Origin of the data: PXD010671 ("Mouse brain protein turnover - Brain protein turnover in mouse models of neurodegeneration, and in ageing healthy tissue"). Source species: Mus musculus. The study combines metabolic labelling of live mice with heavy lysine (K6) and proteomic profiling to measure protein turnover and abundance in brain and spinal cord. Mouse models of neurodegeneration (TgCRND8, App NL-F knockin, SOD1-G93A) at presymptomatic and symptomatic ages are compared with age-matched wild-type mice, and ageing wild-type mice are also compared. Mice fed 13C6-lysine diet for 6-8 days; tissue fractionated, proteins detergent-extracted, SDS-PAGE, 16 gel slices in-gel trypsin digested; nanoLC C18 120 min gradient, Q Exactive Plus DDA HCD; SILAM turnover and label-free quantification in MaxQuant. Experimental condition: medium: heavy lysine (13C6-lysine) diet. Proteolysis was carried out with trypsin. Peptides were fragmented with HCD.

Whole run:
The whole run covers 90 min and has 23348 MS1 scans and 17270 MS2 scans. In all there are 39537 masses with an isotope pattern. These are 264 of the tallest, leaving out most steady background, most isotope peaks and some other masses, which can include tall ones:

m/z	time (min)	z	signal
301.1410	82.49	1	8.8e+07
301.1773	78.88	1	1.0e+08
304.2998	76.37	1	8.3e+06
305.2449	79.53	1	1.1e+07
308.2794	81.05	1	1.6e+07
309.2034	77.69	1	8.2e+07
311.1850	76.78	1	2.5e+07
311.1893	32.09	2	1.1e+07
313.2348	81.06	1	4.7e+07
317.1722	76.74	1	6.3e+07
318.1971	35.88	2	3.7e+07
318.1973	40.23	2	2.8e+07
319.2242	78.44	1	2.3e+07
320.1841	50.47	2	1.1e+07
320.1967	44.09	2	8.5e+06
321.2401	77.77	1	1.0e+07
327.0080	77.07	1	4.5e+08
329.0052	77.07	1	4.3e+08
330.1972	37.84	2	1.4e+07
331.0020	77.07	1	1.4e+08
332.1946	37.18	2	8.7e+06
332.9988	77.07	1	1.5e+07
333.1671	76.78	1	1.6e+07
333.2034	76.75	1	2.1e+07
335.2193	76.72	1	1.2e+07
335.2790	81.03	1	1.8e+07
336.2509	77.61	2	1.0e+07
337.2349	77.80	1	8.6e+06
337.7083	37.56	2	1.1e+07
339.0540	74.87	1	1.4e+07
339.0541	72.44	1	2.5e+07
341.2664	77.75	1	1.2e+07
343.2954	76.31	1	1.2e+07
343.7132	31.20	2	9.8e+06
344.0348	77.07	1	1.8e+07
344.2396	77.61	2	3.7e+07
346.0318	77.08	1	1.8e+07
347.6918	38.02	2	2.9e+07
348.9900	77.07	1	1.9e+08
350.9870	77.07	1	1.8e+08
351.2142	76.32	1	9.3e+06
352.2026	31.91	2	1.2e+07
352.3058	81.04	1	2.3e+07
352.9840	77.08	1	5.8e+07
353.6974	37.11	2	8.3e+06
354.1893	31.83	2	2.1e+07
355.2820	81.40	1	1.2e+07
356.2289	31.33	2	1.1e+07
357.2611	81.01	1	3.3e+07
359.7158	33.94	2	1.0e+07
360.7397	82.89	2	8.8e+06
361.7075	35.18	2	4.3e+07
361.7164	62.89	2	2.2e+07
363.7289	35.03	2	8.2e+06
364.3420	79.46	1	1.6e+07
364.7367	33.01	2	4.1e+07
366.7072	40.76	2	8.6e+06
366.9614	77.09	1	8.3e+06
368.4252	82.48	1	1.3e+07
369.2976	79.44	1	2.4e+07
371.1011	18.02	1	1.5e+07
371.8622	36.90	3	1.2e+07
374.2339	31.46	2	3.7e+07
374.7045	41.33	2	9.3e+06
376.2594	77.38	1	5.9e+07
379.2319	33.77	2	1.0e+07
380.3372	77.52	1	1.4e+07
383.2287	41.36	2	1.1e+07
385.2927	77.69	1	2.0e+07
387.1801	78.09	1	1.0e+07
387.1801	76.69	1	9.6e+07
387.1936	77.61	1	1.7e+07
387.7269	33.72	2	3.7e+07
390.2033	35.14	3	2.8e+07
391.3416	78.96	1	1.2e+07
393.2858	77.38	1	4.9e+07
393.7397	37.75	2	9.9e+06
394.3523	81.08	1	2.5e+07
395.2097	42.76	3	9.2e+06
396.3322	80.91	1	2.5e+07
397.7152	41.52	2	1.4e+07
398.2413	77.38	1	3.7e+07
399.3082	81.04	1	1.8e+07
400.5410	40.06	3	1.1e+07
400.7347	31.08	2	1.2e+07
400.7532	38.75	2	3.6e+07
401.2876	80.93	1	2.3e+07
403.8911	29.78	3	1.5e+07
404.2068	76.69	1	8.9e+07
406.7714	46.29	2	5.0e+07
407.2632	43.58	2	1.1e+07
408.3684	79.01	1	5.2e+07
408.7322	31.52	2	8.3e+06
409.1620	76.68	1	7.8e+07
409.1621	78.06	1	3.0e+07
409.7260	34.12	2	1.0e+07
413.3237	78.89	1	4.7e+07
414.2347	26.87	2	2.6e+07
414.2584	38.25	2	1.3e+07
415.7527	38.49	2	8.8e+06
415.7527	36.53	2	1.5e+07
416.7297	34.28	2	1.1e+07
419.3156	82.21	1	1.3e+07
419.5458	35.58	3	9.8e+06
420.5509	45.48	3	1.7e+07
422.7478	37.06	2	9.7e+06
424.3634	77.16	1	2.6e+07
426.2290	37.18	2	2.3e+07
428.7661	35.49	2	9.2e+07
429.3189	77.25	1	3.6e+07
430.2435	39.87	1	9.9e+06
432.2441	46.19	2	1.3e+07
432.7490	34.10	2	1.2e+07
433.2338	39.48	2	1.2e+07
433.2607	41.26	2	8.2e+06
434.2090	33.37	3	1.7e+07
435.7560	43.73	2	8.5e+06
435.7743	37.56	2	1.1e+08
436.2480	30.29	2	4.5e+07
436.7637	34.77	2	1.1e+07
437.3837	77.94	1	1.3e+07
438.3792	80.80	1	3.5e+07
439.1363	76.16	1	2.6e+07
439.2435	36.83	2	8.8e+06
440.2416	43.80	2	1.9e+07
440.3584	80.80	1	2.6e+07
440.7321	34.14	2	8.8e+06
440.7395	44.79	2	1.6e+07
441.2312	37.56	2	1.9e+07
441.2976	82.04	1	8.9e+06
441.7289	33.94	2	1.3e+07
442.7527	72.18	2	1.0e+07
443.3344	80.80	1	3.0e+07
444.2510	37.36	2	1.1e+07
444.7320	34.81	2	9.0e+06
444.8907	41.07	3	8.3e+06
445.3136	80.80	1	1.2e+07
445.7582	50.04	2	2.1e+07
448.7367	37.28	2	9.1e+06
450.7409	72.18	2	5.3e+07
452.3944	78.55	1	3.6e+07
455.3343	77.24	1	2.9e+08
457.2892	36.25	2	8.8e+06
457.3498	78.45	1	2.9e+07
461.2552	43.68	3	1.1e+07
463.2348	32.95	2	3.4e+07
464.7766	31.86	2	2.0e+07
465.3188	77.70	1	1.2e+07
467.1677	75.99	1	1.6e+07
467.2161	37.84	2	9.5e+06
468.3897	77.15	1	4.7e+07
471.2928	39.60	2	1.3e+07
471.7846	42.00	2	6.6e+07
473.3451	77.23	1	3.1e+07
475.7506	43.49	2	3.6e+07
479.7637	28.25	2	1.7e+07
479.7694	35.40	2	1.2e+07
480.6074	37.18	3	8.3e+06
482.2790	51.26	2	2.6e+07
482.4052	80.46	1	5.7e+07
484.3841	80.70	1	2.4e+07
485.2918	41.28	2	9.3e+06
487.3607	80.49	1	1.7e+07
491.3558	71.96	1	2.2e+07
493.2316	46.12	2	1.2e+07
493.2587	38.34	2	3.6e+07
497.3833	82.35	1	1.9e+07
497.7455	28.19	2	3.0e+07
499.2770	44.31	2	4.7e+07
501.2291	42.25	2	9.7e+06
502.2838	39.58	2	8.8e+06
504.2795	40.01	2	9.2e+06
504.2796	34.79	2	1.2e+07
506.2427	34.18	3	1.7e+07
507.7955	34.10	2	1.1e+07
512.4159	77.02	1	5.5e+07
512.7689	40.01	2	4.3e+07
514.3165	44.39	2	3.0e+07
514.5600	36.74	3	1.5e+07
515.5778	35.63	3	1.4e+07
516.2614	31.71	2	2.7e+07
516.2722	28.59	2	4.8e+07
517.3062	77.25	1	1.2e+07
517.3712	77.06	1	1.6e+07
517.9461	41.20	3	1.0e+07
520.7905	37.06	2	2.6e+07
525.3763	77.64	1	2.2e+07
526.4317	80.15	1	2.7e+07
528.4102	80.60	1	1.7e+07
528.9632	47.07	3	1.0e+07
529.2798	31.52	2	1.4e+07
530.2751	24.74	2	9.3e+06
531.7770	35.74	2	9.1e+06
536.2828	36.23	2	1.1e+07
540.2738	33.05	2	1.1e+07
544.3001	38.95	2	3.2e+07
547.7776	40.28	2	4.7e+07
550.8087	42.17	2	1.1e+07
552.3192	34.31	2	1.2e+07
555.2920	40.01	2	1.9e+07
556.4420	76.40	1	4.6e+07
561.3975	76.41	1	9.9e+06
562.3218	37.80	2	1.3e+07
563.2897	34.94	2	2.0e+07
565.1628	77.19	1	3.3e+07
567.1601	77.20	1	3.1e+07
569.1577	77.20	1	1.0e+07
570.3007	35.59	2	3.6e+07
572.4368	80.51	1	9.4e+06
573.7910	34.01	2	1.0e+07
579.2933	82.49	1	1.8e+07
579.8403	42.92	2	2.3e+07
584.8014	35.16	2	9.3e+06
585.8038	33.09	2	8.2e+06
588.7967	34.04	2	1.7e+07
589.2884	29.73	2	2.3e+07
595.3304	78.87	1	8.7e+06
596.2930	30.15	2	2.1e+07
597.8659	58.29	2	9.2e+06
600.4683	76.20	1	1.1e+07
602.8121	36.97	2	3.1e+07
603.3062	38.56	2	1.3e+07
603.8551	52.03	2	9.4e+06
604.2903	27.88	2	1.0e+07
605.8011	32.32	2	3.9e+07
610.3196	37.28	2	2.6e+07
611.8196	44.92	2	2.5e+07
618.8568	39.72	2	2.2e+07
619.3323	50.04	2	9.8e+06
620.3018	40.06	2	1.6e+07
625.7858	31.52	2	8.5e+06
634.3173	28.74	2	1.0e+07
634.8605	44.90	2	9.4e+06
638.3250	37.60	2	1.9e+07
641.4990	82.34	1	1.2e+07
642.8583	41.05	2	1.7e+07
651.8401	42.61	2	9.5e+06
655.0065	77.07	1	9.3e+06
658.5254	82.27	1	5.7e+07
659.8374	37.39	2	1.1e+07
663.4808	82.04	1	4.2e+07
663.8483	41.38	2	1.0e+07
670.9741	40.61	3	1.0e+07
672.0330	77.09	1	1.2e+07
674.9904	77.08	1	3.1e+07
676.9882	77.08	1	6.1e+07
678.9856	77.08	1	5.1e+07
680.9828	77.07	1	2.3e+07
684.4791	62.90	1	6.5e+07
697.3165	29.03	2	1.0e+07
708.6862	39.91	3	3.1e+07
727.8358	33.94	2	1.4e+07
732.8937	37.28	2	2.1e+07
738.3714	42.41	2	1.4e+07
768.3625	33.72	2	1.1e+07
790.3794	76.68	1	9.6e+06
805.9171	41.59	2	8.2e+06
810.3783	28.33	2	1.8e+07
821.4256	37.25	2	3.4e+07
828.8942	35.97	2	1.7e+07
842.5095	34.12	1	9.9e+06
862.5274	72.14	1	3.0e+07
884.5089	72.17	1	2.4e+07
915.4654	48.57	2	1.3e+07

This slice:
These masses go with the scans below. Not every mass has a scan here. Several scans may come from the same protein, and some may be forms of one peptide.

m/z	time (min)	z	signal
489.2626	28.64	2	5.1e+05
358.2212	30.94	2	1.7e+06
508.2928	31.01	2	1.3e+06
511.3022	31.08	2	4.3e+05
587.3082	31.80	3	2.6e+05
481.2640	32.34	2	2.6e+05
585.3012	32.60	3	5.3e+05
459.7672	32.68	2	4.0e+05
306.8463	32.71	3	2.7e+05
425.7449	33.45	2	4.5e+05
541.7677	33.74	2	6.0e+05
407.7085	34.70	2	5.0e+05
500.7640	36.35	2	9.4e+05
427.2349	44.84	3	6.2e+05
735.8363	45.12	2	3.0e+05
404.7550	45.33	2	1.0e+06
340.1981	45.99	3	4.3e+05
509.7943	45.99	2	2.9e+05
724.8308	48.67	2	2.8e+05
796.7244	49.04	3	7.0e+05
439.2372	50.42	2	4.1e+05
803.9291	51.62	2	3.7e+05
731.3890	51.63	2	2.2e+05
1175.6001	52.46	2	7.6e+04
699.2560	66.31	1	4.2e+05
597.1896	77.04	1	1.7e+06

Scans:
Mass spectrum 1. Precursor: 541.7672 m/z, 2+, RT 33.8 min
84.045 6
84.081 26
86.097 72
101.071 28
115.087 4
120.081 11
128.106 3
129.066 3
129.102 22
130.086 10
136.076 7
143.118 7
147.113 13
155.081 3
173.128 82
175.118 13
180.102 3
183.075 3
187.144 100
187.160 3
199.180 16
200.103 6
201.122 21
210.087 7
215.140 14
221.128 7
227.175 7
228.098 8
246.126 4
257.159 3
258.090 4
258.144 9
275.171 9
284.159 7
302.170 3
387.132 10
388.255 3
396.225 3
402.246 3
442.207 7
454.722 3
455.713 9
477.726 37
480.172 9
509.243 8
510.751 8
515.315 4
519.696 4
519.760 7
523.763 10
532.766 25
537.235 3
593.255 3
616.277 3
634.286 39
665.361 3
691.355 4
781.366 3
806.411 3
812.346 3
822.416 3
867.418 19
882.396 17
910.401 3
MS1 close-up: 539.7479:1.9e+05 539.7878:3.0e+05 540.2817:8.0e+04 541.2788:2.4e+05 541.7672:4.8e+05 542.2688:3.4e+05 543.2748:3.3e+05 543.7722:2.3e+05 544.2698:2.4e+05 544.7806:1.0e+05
Interpreted peaks: 173.13 (a2+), 634.29 (y5+), 84.08 (immonium K-NH3), 532.77 (p-H2O++), 129.10 (y1-H2O+), 201.12 (b2+), 882.40 (y7+), 147.11 (y1+), 120.08 (immonium F), 387.13 (PC[+57.0215]E internal), 130.09 (y1-NH3+), 284.16 (b3-H2O+), 84.05 (immonium E-H2O), 781.37 (y6+), 616.28 (y5-H2O+), 302.17 (b3+), 537.24 (y4+)
Peptide: TVTFPC[+57.0215]ETK
Certainty: near certain, 98%
From: Roundabout homolog 2 (Robo2, Q7TPD3)

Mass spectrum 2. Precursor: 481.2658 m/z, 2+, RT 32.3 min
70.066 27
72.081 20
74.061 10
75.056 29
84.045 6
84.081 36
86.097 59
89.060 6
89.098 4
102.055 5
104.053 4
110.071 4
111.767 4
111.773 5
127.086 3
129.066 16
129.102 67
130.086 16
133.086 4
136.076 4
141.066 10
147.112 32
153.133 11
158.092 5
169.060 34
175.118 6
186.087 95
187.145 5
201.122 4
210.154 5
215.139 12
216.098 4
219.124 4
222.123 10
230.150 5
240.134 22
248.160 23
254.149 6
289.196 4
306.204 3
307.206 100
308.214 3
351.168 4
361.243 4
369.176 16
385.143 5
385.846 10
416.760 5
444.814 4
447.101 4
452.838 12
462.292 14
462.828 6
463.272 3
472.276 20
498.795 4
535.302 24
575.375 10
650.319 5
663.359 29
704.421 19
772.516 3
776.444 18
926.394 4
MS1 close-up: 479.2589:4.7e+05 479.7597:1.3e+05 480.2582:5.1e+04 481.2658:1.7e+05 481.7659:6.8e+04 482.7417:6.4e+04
Interpreted peaks: 307.21 (y3+), 186.09 (b2+), 86.10 (immonium L/I), 169.06 (b2-NH3+), 663.36 (y7+), 70.07 (immonium P), 535.30 (y5+), 776.44 (y8+), 129.07 (GA internal), 153.13 (y1+), 84.05 (immonium Q-NH3), 210.15 (y2+), 158.09 (a2+), 289.20 (y3-H2O+), 104.05 (immonium M)
Peptide: GQIGAPMPGK[+6.0201]
Certainty: near certain, 99%
From: Pyruvate carboxylase, mitochondrial (Pc, Q05920)

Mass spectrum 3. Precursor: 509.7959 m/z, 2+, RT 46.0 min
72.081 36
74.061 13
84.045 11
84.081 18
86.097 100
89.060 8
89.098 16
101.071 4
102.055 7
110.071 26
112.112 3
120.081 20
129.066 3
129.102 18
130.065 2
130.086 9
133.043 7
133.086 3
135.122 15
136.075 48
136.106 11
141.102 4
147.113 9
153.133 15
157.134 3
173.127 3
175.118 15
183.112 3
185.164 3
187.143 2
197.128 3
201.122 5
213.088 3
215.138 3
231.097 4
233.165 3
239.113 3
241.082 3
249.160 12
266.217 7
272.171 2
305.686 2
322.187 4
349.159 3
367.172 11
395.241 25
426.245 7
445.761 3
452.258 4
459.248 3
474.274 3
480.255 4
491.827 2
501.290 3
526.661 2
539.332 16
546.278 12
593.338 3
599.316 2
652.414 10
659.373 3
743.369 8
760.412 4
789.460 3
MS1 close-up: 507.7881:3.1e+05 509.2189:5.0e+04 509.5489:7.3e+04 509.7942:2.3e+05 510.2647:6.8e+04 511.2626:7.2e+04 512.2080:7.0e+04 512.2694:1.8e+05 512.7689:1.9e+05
Interpreted peaks: 86.10 (immonium L/I), 110.07 (immonium H), 395.24 (y6++), 539.33 (y4+), 153.13 (y1+), 135.12 (y1-H2O+), 74.06 (immonium T), 136.11 (y1-NH3+), 367.17 (b4+), 652.41 (y5+), 426.25 (y3+), 133.04 (immonium C(cam)), 266.22 (y2+), 480.26 (b5+), 452.26 (a5+), 101.07 (a2+), 593.34 (b6+), 474.27 (y8++), 445.76 (y7++), 239.11 (TH internal), 789.46 (y6+), 349.16 (b4-H2O+), 129.07 (b2+)
Peptide: AGTHILC[+57.0215]IK[+6.0201]
Certainty: near certain, 99%
From: Pyruvate carboxylase, mitochondrial (Pc, Q05920)

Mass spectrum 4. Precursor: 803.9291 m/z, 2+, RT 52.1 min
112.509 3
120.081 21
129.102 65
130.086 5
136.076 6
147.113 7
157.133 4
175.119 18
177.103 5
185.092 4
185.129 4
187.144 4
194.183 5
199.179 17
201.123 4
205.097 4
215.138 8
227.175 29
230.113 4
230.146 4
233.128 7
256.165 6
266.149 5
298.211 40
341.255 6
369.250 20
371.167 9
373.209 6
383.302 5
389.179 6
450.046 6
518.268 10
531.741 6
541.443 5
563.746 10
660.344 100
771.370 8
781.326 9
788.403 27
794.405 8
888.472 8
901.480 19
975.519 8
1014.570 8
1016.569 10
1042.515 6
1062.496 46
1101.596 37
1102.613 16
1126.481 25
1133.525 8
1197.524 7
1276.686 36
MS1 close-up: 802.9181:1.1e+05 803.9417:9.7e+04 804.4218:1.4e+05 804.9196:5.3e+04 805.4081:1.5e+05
Interpreted peaks: 660.34 (y5+), 1101.60 (y9+), 788.40 (y6+), 120.08 (immonium F), 901.48 (y7+), 175.12 (y1+), 771.37 (y6-NH3+), 1014.57 (y8+), 389.18 (b4-H2O+), 136.08 (immonium Y), 177.10 (a2+), 205.10 (b2+)
Peptide: GFTTVSLLQPPQYR
Certainty: near certain, 99%
From: SLIT and NTRK-like protein 2 (Slitrk2, Q810C0)

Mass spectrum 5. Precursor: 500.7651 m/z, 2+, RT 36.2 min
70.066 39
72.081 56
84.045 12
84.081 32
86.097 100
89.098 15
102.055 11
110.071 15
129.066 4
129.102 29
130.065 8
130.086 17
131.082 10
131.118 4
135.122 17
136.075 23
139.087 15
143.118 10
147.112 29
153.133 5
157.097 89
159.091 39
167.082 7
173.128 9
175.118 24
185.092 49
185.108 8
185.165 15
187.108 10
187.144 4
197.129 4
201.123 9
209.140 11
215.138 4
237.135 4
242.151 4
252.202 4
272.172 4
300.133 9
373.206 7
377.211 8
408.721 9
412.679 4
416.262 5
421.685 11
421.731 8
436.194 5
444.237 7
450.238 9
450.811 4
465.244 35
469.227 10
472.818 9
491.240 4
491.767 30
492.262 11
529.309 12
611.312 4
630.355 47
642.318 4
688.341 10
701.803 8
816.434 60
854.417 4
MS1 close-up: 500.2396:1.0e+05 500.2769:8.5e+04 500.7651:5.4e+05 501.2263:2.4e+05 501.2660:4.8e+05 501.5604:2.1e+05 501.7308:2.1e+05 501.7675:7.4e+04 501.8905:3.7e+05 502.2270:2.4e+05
Interpreted peaks: no assignments
Peptide: no reliable match

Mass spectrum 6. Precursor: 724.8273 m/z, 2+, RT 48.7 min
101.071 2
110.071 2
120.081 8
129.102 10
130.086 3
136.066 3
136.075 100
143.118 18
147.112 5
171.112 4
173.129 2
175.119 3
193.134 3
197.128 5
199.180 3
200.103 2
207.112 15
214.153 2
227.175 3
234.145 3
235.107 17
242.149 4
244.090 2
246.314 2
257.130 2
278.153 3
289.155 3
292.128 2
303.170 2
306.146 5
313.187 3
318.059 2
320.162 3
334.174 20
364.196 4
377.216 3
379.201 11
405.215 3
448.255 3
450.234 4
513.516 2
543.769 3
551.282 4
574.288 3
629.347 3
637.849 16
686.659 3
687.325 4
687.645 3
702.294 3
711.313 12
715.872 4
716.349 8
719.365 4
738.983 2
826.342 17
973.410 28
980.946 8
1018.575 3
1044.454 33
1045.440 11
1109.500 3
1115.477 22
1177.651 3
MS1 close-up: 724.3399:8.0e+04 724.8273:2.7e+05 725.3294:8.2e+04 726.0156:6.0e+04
Interpreted peaks: 136.08 (immonium Y), 1044.45 (y9+), 973.41 (y8+), 1115.48 (y10+), 334.17 (b3+), 143.12 (a2+), 826.34 (y7+), 235.11 (YA internal), 207.11 (YA-CO internal), 711.31 (y6+), 379.20 (y3+), 129.10 (y1-H2O+), 120.08 (immonium F), 306.15 (YAA internal), 147.11 (y1+), 171.11 (b2+), 551.28 (y5+), 450.23 (y4+), 405.22 (b4+), 377.22 (a4+), 130.09 (y1-NH3+), 278.15 (y2+)
Peptide: GLYAAFDC[+57.0215]TATMK
Certainty: near certain, 99%
From: Pyruvate carboxylase, mitochondrial (Pc, Q05920)

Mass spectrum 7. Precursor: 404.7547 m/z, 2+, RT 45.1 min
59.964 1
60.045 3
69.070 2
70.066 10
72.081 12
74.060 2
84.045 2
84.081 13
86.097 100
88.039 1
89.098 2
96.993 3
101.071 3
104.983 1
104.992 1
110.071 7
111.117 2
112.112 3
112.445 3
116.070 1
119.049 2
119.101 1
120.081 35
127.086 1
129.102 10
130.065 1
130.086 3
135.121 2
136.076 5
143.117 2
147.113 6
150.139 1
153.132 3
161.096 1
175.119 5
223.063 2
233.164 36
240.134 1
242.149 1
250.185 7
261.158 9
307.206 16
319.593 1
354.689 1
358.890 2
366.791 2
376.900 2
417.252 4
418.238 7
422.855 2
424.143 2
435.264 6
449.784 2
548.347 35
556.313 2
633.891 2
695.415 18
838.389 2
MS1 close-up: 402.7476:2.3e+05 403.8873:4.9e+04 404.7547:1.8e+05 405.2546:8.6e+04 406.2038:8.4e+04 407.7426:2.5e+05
Interpreted peaks: 86.10 (immonium L/I), 233.16 (a2+), 548.35 (y5+), 120.08 (immonium F), 695.42 (y6+), 307.21 (y3+), 70.07 (immonium P), 261.16 (b2+), 418.24 (y4-NH3+), 250.19 (y2+), 435.26 (y4+), 417.25 (y4-H2O+), 153.13 (y1+), 101.07 (immonium Q), 84.05 (immonium Q-NH3), 135.12 (y1-H2O+), 242.15 (LQ internal)
Peptide: LFLQGPK[+6.0201]
Certainty: near certain, 99%
From: Pyruvate carboxylase, mitochondrial (Pc, Q05920)

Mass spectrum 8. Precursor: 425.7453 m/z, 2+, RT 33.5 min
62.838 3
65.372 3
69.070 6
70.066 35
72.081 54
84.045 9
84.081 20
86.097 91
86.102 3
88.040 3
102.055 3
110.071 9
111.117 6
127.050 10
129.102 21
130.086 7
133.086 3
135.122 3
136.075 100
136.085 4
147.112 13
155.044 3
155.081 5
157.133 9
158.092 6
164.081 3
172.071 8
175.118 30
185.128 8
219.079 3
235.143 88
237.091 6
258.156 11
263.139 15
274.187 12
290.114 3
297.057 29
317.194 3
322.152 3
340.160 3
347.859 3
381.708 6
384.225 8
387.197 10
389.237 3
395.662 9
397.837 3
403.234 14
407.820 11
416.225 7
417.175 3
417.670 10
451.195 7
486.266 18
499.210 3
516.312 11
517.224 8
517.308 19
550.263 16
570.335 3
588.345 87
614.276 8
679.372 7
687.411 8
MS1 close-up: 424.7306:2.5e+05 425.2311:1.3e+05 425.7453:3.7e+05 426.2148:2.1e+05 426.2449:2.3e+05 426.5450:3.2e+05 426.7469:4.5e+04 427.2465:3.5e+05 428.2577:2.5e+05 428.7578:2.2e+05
Interpreted peaks: 136.08 (immonium Y), 86.10 (immonium L/I), 235.14 (a2+), 588.35 (y6+), 72.08 (immonium V), 175.12 (y1+), 517.31 (y5+), 263.14 (b2+), 157.13 (LA-CO internal), 687.41 (y7+), 185.13 (LA internal), 158.09 (y1-NH3+), 570.34 (y6-H2O+), 317.19 (y3+)
Peptide: YVASLAAR
Certainty: near certain, 98%
From: Interleukin-6 receptor subunit beta (Il6st, Q00560)

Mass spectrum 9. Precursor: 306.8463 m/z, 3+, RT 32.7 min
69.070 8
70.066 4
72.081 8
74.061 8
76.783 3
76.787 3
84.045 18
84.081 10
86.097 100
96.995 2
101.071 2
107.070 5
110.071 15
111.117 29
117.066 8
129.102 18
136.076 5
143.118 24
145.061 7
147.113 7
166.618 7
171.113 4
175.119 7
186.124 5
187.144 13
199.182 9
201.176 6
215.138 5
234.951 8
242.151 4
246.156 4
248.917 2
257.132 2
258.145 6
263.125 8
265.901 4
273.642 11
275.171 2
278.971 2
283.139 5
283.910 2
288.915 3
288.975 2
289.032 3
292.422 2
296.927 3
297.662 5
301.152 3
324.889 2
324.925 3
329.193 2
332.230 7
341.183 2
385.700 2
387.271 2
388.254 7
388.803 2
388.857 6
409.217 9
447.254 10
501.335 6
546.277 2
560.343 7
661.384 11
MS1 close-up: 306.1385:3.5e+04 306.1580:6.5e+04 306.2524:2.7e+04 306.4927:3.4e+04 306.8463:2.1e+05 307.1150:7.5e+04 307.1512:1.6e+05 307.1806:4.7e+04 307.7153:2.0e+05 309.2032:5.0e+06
Interpreted peaks: 86.10 (immonium L/I), 129.10 (y1-H2O+), 661.38 (y6+), 447.25 (y4+), 84.08 (immonium K-NH3), 74.06 (y1++), 117.07 (a2+), 166.62 (y3++), 332.23 (y3+), 145.06 (b2+), 560.34 (y5+), 147.11 (y1+), 258.15 (b3+), 301.15 (DGK internal), 341.18 (b4-H2O+)
Peptide: SGITLDGKK
Certainty: near certain, 99%
From: Monofunctional C1-tetrahydrofolate synthase, mitochondrial (Mthfd1l, Q3V3R1)

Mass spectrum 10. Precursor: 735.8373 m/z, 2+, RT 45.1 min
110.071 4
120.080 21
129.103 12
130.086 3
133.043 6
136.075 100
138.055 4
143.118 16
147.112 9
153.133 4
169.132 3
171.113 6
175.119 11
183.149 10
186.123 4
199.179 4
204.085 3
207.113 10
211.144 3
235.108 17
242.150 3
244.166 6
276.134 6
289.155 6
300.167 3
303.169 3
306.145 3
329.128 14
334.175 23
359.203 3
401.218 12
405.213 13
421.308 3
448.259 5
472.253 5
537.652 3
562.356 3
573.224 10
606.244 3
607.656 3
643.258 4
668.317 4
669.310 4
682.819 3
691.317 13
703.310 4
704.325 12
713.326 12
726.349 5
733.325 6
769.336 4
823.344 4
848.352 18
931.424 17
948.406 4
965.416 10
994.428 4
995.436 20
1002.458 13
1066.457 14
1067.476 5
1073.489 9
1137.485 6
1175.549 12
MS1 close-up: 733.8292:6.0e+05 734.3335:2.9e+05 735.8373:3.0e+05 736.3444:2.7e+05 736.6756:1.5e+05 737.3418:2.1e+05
Relative to scan 6, the neutral mass is about 22.02 Da heavier. The peaks in common include that scan's b2+, b3+ and b4+. Moved by the same mass: that scan's y2+ to 300.17, y3+ to 401.22, y4+ to 472.25, y6+ to 733.33, y7+ to 848.35.
Interpreted peaks: 136.08 (immonium Y), 334.18 (b3+), 120.08 (immonium F), 995.44 (y8+), 848.35 (y7+), 235.11 (YA internal), 931.42 (y8-CH4SO+), 143.12 (a2+), 1066.46 (y9+), 1002.46 (y9-CH4SO+), 405.21 (b4+), 401.22 (y3+), 207.11 (YA-CO internal), 1137.49 (y10+), 171.11 (b2+), 133.04 (immonium C(cam)), 733.33 (y6+), 472.25 (y4+), 153.13 (y1+), 306.15 (YAA internal), 300.17 (y2+)
Peptide: GLYAAFDC[+57.0215]TATM[+15.9949]K[+6.0201]
Certainty: near certain, 99%
From: Pyruvate carboxylase, mitochondrial (Pc, Q05920)

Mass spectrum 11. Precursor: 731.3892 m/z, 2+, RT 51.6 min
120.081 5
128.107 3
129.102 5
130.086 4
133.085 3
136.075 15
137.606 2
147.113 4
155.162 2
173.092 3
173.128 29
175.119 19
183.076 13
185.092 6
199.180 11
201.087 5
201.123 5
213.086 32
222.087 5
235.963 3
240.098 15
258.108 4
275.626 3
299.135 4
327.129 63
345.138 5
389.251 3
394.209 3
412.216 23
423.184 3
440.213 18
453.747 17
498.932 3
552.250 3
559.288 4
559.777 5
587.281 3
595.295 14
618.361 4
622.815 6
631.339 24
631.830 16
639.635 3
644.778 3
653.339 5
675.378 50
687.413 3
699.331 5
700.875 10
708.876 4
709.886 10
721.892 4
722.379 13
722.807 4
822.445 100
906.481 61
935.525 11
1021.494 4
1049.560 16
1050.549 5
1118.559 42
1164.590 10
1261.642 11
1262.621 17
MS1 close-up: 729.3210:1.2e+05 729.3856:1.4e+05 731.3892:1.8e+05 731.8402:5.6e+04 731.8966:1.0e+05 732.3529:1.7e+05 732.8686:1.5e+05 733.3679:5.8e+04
Interpreted peaks: 822.45 (y8+), 327.13 (PDN internal), 675.38 (y7+), 173.13 (a2+), 631.34 (y12++), 175.12 (y1+), 440.21 (LPDN internal), 1049.56 (y10+), 722.38 (p-H2O++), 935.53 (y9+), 1261.64 (y12+), 1164.59 (y11+), 622.82 (y12-NH3++), 120.08 (immonium F), 201.12 (b2+), 618.36 (y6+), 587.28 (PDNIF internal), 389.25 (y3+)
Peptide: SLPDNIFGGTALTR
Certainty: near certain, 99%
From: SLIT and NTRK-like protein 2 (Slitrk2, Q810C0)

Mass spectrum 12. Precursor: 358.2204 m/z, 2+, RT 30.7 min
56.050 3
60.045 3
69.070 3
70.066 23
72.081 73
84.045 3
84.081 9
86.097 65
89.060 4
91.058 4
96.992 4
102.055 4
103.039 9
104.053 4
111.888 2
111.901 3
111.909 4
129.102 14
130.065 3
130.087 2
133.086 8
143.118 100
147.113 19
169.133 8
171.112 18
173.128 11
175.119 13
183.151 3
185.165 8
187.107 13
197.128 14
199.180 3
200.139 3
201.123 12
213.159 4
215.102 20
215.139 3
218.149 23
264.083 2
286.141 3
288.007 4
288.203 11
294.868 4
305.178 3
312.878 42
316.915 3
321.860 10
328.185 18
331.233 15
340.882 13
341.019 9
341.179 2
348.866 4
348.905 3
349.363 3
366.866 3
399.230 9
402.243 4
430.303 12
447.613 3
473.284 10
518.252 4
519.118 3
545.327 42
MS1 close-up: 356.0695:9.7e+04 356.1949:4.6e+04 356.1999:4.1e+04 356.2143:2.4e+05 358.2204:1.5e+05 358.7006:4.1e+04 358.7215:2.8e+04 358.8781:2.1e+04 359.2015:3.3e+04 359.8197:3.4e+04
Interpreted peaks: 143.12 (a2+), 72.08 (immonium V), 86.10 (immonium L/I), 545.33 (y5+), 218.15 (y2+), 215.10 (VD internal), 147.11 (y1+), 171.11 (b2+), 328.19 (DVL internal), 331.23 (y3+), 129.10 (y1-H2O+), 187.11 (VD-CO internal), 201.12 (y2-NH3+), 430.30 (y4+), 84.08 (immonium K-NH3), 185.17 (VL-CO internal), 213.16 (VL internal), 286.14 (b3+), 200.14 (y2-H2O+), 130.09 (y1-NH3+)
Peptide: AVDVLAK
Certainty: very likely, 95%
From: Monofunctional C1-tetrahydrofolate synthase, mitochondrial (Mthfd1l, Q3V3R1)

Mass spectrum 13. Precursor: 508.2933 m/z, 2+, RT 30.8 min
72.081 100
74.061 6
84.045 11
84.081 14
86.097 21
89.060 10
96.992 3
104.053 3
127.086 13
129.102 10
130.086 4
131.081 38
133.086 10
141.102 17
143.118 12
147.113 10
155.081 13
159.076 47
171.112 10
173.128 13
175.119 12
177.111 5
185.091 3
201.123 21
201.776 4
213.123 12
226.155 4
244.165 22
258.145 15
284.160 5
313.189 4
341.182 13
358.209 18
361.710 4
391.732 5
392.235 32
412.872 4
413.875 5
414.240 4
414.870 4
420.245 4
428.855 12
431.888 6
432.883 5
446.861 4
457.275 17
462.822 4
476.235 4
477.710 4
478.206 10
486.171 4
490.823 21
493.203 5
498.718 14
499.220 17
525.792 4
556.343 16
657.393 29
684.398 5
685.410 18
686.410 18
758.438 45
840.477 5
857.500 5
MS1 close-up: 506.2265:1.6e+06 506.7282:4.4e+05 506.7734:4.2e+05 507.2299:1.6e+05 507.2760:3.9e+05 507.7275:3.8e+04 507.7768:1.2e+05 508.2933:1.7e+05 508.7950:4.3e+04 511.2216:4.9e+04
Interpreted peaks: 72.08 (immonium V), 159.08 (b2+), 758.44 (y7+), 131.08 (a2+), 657.39 (y6+), 244.17 (y2+), 201.12 (VT internal), 358.21 (y3+), 457.28 (y4+), 556.34 (y5+), 258.15 (b3+), 84.08 (immonium K-NH3), 173.13 (VT-CO internal), 341.18 (b4-H2O+), 143.12 (AV-CO internal), 147.11 (y1+), 171.11 (AV internal), 129.10 (y1-H2O+), 74.06 (immonium T), 857.50 (y8+), 840.48 (y8-NH3+), 313.19 (VVN internal), 130.09 (y1-NH3+), 226.16 (y2-H2O+)
Peptide: SAVTTVVNPK
Certainty: near certain, 99%
From: Integrin beta-1 (Itgb1, P09055)

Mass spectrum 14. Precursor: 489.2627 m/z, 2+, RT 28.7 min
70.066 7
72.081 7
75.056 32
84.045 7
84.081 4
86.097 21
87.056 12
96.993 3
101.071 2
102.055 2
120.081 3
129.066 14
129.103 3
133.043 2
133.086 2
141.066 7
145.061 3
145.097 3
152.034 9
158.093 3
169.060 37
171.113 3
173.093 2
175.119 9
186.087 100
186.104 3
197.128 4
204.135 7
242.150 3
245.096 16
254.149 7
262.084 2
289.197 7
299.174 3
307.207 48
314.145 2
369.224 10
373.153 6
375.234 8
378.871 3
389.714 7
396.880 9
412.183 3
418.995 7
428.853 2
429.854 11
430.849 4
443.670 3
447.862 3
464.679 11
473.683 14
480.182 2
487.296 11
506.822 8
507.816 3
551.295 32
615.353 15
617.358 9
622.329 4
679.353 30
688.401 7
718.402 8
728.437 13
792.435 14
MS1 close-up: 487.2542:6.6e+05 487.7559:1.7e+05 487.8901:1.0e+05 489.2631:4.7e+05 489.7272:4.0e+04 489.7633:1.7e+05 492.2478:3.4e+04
Against scan 2, this peptide measures about 15.99 Da heavier. Recurring here: scan 2's b2+ and y3+. Moved by the same mass: scan 2's y5+ to 551.30, y7+ to 679.35, y8+ to 792.44.
Interpreted peaks: 186.09 (b2+), 307.21 (y3+), 169.06 (b2-NH3+), 551.30 (y5+), 679.35 (y7+), 86.10 (immonium L/I), 245.10 (PM[+15.9949] internal), 615.35 (y7-CH4SO+), 792.44 (y8+), 129.07 (GA internal), 728.44 (y8-CH4SO+), 487.30 (y5-CH4SO+), 70.07 (immonium P), 84.05 (immonium Q-NH3), 289.20 (y3-H2O+), 373.15 (GAPM[+15.9949] internal), 622.33 (y6+), 158.09 (a2+), 299.17 (b3+), 171.11 (IG internal), 242.15 (QI internal), 101.07 (immonium Q)
Peptide: GQIGAPM[+15.9949]PGK[+6.0201]
Certainty: near certain, 99%
From: Pyruvate carboxylase, mitochondrial (Pc, Q05920)

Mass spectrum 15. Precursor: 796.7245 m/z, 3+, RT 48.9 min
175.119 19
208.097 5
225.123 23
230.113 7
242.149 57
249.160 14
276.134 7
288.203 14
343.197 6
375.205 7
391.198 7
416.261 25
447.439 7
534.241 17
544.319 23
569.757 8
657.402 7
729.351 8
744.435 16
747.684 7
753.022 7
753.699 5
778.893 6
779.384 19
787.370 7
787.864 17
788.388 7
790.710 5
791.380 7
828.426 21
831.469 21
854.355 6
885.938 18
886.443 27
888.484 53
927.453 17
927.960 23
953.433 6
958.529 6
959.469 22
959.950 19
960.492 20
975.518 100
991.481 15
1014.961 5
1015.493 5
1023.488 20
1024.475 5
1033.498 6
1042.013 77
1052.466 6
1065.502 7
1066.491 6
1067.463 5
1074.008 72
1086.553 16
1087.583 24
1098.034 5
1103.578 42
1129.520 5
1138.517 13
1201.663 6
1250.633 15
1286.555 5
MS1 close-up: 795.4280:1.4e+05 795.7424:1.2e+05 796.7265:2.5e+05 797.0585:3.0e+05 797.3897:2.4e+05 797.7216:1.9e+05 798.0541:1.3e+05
Interpreted peaks: 975.52 (y10+), 1042.01 (y20-CH4SO++), 1074.01 (y20++), 242.15 (b2+), 888.48 (y9+), 1103.58 (y11+), 886.44 (y17++ isotope), 416.26 (y4+), 544.32 (y5+), 927.96 (y18-CH4SO++ isotope), 225.12 (b2-NH3+), 959.47 (y18++), 831.47 (y8+), 1023.49 (y19++), 175.12 (y1+), 885.94 (y17++), 927.45 (y18-CH4SO++), 1086.55 (y11-NH3+), 744.44 (y7+), 991.48 (y19-CH4SO++), 1250.63 (y12+), 288.20 (y2+), 1138.52 (b10+), 1065.50 (y20-NH3++), 230.11 (QT internal), 657.40 (y6+), 276.13 (FQ internal), 854.36 (b7+), 343.20 (b3+), 953.43 (b8+), 1014.96 (y19-NH3++), 790.71 (p-H2O+++), 1129.52 (y21-NH3++), 1067.46 (b9+)
Peptide: IQTQM[+15.9949]DVVNAFQSGSSIQGALR plus a sodium ion in place of a proton (+21.982 Da), site not determined
Certainty: very likely, 90%
From: ATPase, Ca++ transporting, plasma membrane 1 (Atp2b1, A0A1W2P772)

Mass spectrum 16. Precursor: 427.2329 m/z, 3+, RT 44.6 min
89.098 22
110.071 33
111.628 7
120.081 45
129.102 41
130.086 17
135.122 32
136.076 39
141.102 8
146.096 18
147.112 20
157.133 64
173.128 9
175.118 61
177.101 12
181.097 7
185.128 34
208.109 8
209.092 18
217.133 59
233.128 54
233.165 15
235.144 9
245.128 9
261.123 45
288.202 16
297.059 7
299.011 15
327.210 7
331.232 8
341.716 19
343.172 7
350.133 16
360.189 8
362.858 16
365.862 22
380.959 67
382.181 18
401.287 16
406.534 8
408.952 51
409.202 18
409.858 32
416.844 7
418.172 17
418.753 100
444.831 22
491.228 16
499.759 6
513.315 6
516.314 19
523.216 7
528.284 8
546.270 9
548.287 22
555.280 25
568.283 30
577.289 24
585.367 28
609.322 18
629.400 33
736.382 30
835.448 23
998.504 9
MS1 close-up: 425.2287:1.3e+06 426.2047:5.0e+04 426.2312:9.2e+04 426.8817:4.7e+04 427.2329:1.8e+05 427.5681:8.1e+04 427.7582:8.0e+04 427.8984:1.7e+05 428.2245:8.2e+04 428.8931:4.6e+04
Interpreted peaks: 157.13 (a2+), 120.08 (immonium F), 136.08 (immonium Y), 185.13 (b2+), 110.07 (immonium H), 135.12 (y1-H2O+), 736.38 (y6+), 568.28 (PYVAH internal), 555.28 (b10-H2O++), 835.45 (y7+), 365.86 (y9+++), 548.29 (y9++), 998.50 (y8+), 528.28 (y4+), 360.19 (PYV internal), 499.76 (y8++)
Peptide: IAPYVAHNFNK[+6.0201]
Certainty: toss-up, 60%
From: Pyruvate carboxylase, mitochondrial (Pc, Q05920), if the peptide is right

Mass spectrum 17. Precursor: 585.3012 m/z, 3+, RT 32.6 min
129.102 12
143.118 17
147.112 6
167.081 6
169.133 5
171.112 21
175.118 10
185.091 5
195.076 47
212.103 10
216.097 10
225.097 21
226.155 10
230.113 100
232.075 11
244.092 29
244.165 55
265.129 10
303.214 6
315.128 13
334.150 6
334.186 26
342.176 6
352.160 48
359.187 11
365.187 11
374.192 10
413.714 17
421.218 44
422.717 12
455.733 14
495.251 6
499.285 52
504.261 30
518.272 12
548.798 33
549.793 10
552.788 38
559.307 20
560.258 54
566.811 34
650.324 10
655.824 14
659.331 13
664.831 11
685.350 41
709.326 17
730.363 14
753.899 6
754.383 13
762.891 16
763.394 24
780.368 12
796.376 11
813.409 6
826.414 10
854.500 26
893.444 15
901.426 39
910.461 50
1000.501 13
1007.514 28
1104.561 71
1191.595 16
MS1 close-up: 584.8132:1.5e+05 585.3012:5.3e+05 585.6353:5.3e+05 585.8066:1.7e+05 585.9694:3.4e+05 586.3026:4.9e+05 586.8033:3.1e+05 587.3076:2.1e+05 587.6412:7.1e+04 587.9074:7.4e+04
Interpreted peaks: 230.11 (b2+), 1104.56 (y11+), 244.17 (y2+), 499.29 (y5+), 910.46 (y9+), 421.22 (PVHS internal), 685.35 (y7+), 552.79 (y11++), 504.26 (y10++), 1007.51 (y10+), 334.19 (PVH internal), 763.39 (y15++ isotope), 225.10 (HS internal), 413.71 (b8-H2O++), 1191.60 (y12+), 762.89 (y15++), 655.82 (y13-H2O++), 455.73 (y9++), 754.38 (y15-NH3++), 315.13 (QGE internal), 129.10 (y1-H2O+), 518.27 (PVHSP internal), 422.72 (b8++), 796.38 (y8-NH3+), 664.83 (y13++), 365.19 (b7-H2O++), 226.16 (y2-H2O+), 212.10 (b2-H2O+), 650.32 (b6+), 374.19 (b7++), 826.41 (b8-H2O+), 813.41 (y8+), 147.11 (y1+), 495.25 (y10-H2O++), 167.08 (SP-H2O internal), 185.09 (SP internal)
Peptide: TQPVHSPPPQGEPSAPK
Certainty: near certain, 99%
From: Neural cell adhesion molecule 1 (Ncam1, A0A0A6YY91)

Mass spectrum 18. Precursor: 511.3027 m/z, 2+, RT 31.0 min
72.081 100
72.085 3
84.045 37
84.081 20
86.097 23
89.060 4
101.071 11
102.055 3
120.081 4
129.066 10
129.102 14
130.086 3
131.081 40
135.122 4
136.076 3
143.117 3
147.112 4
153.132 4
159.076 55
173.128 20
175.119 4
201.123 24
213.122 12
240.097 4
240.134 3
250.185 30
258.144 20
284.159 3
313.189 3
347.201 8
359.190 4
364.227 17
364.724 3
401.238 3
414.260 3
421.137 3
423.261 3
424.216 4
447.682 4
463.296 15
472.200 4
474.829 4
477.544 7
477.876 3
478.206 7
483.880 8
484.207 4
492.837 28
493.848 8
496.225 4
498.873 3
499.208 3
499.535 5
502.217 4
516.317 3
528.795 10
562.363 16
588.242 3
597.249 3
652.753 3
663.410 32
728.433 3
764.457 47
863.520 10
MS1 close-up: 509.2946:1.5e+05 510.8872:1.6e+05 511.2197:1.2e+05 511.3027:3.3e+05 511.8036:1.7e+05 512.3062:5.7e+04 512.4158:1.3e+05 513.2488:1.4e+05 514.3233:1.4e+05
Relative to scan 13, this peptide measures about 6.02 Da heavier. The peaks in common include scan 13's b2+ and b3+. Shifted by that mass: that scan's y1+ to 153.13, y2+ to 250.19, y3+ to 364.23, y4+ to 463.30, y5+ to 562.36.
Interpreted peaks: 72.08 (immonium V), 159.08 (b2+), 764.46 (y7+), 131.08 (a2+), 663.41 (y6+), 250.19 (y2+), 201.12 (VT internal), 173.13 (VT-CO internal), 258.14 (b3+), 364.23 (y3+), 562.36 (y5+), 463.30 (y4+), 863.52 (y8+), 347.20 (y3-NH3+), 359.19 (b4+), 135.12 (y1-H2O+), 153.13 (y1+), 240.13 (b3-H2O+), 401.24 (VTTV internal), 423.26 (y8-H2O++)
Peptide: SAVTTVVNPK[+6.0201]
Certainty: near certain, 99%
From: Integrin beta-1 (Itgb1, P09055)

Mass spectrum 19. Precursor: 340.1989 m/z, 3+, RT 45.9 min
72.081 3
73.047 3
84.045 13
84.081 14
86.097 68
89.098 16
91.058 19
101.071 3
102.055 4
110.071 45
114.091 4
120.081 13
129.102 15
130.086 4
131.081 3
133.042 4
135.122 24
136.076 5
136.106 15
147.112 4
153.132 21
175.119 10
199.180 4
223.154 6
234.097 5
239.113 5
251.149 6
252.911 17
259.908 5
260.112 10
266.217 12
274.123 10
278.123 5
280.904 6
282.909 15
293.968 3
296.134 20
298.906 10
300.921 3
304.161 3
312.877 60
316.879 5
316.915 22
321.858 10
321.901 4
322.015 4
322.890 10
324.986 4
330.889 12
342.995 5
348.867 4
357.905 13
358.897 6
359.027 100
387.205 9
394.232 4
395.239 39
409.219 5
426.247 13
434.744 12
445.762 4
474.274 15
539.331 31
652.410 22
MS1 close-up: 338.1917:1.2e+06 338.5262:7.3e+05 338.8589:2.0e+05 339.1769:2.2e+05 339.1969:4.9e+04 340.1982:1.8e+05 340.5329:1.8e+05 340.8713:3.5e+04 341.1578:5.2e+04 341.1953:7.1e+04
The same neutral mass as scan 3, at another charge and at about the same time. The peaks in common include that scan's y1+, y2+, y3+, y4+, y5+, y6++, y7++ and y8++.
Interpreted peaks: 86.10 (immonium L/I), 110.07 (immonium H), 395.24 (y6++), 539.33 (y4+), 135.12 (y1-H2O+), 652.41 (y5+), 153.13 (y1+), 296.13 (GTH internal), 474.27 (y8++), 136.11 (y1-NH3+), 426.25 (y3+), 266.22 (y2+), 387.21 (ILC[+57.0215] internal), 409.22 (y3-NH3+), 278.12 (GTH-H2O internal), 445.76 (y7++), 133.04 (immonium C(cam)), 101.07 (a2+)
Peptide: AGTHILC[+57.0215]IK[+6.0201]
Certainty: near certain, 99%
From: Pyruvate carboxylase, mitochondrial (Pc, Q05920)

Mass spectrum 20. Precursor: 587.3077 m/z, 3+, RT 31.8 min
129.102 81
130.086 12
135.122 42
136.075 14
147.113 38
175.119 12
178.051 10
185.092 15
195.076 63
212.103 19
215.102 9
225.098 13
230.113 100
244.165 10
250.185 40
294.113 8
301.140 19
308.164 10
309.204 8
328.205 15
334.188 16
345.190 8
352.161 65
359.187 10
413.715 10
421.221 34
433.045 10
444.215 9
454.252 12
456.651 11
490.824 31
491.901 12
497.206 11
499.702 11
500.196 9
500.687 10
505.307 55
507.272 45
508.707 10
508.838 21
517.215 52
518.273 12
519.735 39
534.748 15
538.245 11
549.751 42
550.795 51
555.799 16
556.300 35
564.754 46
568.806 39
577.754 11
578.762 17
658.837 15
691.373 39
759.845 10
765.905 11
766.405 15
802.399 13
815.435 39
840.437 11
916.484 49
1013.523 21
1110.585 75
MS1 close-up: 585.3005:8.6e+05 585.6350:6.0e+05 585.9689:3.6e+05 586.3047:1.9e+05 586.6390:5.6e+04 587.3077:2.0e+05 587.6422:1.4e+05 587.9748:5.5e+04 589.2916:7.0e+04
Compared with scan 17, this peptide measures about 6.02 Da heavier. The peaks in common include scan 17's b2+. Moved by the same mass: scan 17's y2+ to 250.19, y5+ to 505.31, y7+ to 691.37, y9+ to 916.48, y10+ to 1013.52.
Interpreted peaks: 230.11 (b2+), 1110.59 (y11+), 505.31 (y5+), 916.48 (y9+), 507.27 (y10++), 135.12 (y1-H2O+), 250.19 (y2+), 691.37 (y7+), 421.22 (PVHS internal), 1013.52 (y10+), 212.10 (b2-H2O+), 555.80 (y11++), 334.19 (PVH internal), 658.84 (y13-H2O++), 766.41 (y15++ isotope), 802.40 (y8-NH3+), 518.27 (PVHSP internal), 765.91 (y15++), 413.72 (b8-H2O++)
Peptide: TQPVHSPPPQGEPSAPK[+6.0201]
Certainty: very likely, 90%
From: Neural cell adhesion molecule 1 (Ncam1, A0A0A6YY91)

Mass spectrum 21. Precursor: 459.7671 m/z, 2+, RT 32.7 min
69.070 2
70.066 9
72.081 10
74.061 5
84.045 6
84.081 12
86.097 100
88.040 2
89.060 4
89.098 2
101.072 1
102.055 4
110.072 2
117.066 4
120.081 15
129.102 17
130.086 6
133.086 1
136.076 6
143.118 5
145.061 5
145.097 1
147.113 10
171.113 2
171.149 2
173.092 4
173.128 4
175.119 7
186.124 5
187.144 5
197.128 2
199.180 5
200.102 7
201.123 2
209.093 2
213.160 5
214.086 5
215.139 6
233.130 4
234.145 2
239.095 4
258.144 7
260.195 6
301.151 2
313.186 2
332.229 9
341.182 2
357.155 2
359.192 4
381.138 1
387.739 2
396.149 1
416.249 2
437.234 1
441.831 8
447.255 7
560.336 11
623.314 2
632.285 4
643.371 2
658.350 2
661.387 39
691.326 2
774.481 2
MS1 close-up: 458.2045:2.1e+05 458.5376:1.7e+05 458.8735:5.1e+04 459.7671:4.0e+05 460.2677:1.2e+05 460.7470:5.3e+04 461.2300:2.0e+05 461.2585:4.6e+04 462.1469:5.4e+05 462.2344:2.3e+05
The same neutral mass as scan 9, at another charge and at about the same time. Shared peaks include scan 9's b2+, b3+, y1+, y3+, y4+, y5+ and y6+.
Interpreted peaks: 86.10 (immonium L/I), 661.39 (y6+), 129.10 (y1-H2O+), 84.08 (immonium K-NH3), 560.34 (y5+), 147.11 (y1+), 332.23 (y3+), 447.26 (y4+), 258.14 (b3+), 215.14 (IT internal), 130.09 (y1-NH3+), 143.12 (GI-CO internal), 74.06 (immonium T), 145.06 (b2+), 186.12 (GK internal), 187.14 (IT-CO internal), 117.07 (a2+), 359.19 (b4+), 341.18 (b4-H2O+), 301.15 (DGK internal), 88.04 (immonium D), 197.13 (IT-H2O internal), 387.74 (y7++), 416.25 (y8++), 643.37 (y6-H2O+), 171.11 (GI internal)
Peptide: SGITLDGKK
Certainty: near certain, 99%
From: Monofunctional C1-tetrahydrofolate synthase, mitochondrial (Mthfd1l, Q3V3R1)

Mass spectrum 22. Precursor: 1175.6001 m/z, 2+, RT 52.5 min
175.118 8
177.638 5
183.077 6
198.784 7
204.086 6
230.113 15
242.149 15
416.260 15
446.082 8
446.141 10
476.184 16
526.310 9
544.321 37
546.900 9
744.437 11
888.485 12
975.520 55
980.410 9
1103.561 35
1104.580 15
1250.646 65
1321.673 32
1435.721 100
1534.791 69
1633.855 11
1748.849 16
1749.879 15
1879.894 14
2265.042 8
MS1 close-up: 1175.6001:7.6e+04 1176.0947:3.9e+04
Compared with scan 15, the neutral mass is about 37.97 Da lighter. Shared peaks include scan 15's b2+, y1+, y4+, y5+, y7+, y9+, y10+ and y12+.
Interpreted peaks: 1435.72 (y14+), 1534.79 (y15+), 1250.65 (y12+), 975.52 (y10+), 544.32 (y5+), 1321.67 (y13+), 416.26 (y4+), 230.11 (QT internal), 242.15 (b2+), 888.49 (y9+), 1633.86 (y16+), 744.44 (y7+), 175.12 (y1+)
Peptide: IQTQMDVVNAFQSGSSIQGALR
Certainty: near certain, 99%
From: ATPase, Ca++ transporting, plasma membrane 1 (Atp2b1, A0A1W2P772)

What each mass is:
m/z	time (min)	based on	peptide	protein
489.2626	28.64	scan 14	GQIGAPM[+15.9949]PGK[+6.0201]	Pc
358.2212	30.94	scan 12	AVDVLAK	Mthfd1l
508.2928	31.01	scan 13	SAVTTVVNPK	Itgb1
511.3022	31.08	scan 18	SAVTTVVNPK[+6.0201]	Itgb1
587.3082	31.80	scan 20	TQPVHSPPPQGEPSAPK[+6.0201]	Ncam1
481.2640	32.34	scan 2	GQIGAPMPGK[+6.0201]	Pc
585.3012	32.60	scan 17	TQPVHSPPPQGEPSAPK	Ncam1
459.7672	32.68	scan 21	SGITLDGKK	Mthfd1l
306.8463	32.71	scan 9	SGITLDGKK	Mthfd1l
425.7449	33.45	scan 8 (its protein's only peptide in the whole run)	YVASLAAR	Il6st (rests on one peptide)
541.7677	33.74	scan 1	TVTFPC[+57.0215]ETK	Robo2
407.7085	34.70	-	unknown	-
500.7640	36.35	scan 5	unknown	-
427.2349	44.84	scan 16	IAPYVAHNFNK[+6.0201] (uncertain)	Pc, if the peptide is right
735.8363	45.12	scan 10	GLYAAFDC[+57.0215]TATM[+15.9949]K[+6.0201]	Pc
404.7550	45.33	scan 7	LFLQGPK[+6.0201]	Pc
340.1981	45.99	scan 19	AGTHILC[+57.0215]IK[+6.0201]	Pc
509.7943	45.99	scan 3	AGTHILC[+57.0215]IK[+6.0201]	Pc
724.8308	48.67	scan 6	GLYAAFDC[+57.0215]TATMK	Pc
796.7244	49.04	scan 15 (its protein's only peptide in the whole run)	IQTQM[+15.9949]DVVNAFQSGSSIQGALR with a sodium ion in place of a proton (+21.982 Da); the site is not settled	Atp2b1 (rests on one peptide)
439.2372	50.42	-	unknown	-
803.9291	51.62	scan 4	GFTTVSLLQPPQYR	Slitrk2
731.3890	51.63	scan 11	SLPDNIFGGTALTR	Slitrk2
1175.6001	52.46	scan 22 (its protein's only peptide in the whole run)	IQTQMDVVNAFQSGSSIQGALR	Atp2b1 (rests on one peptide)
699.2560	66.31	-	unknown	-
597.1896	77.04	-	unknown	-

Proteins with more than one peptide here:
- Scans 2, 3, 6, 7, 10, 14 and 19: 4 peptides of Pyruvate carboxylase, mitochondrial (Pc, Q05920). These scans cover residues 733-741, 843-855, 1037-1043 and 1110-1119 of its 1178 residues. Scan 16 may belong here too.
- Scans 4 and 11: 2 peptides of SLIT and NTRK-like protein 2 (Slitrk2, Q810C0). These scans cover residues 50-63 and 486-499 of its 846 residues.
- Scans 9, 12 and 21: 2 peptides of Monofunctional C1-tetrahydrofolate synthase, mitochondrial (Mthfd1l, Q3V3R1). These scans cover residues 213-221 and 372-378 of its 977 residues.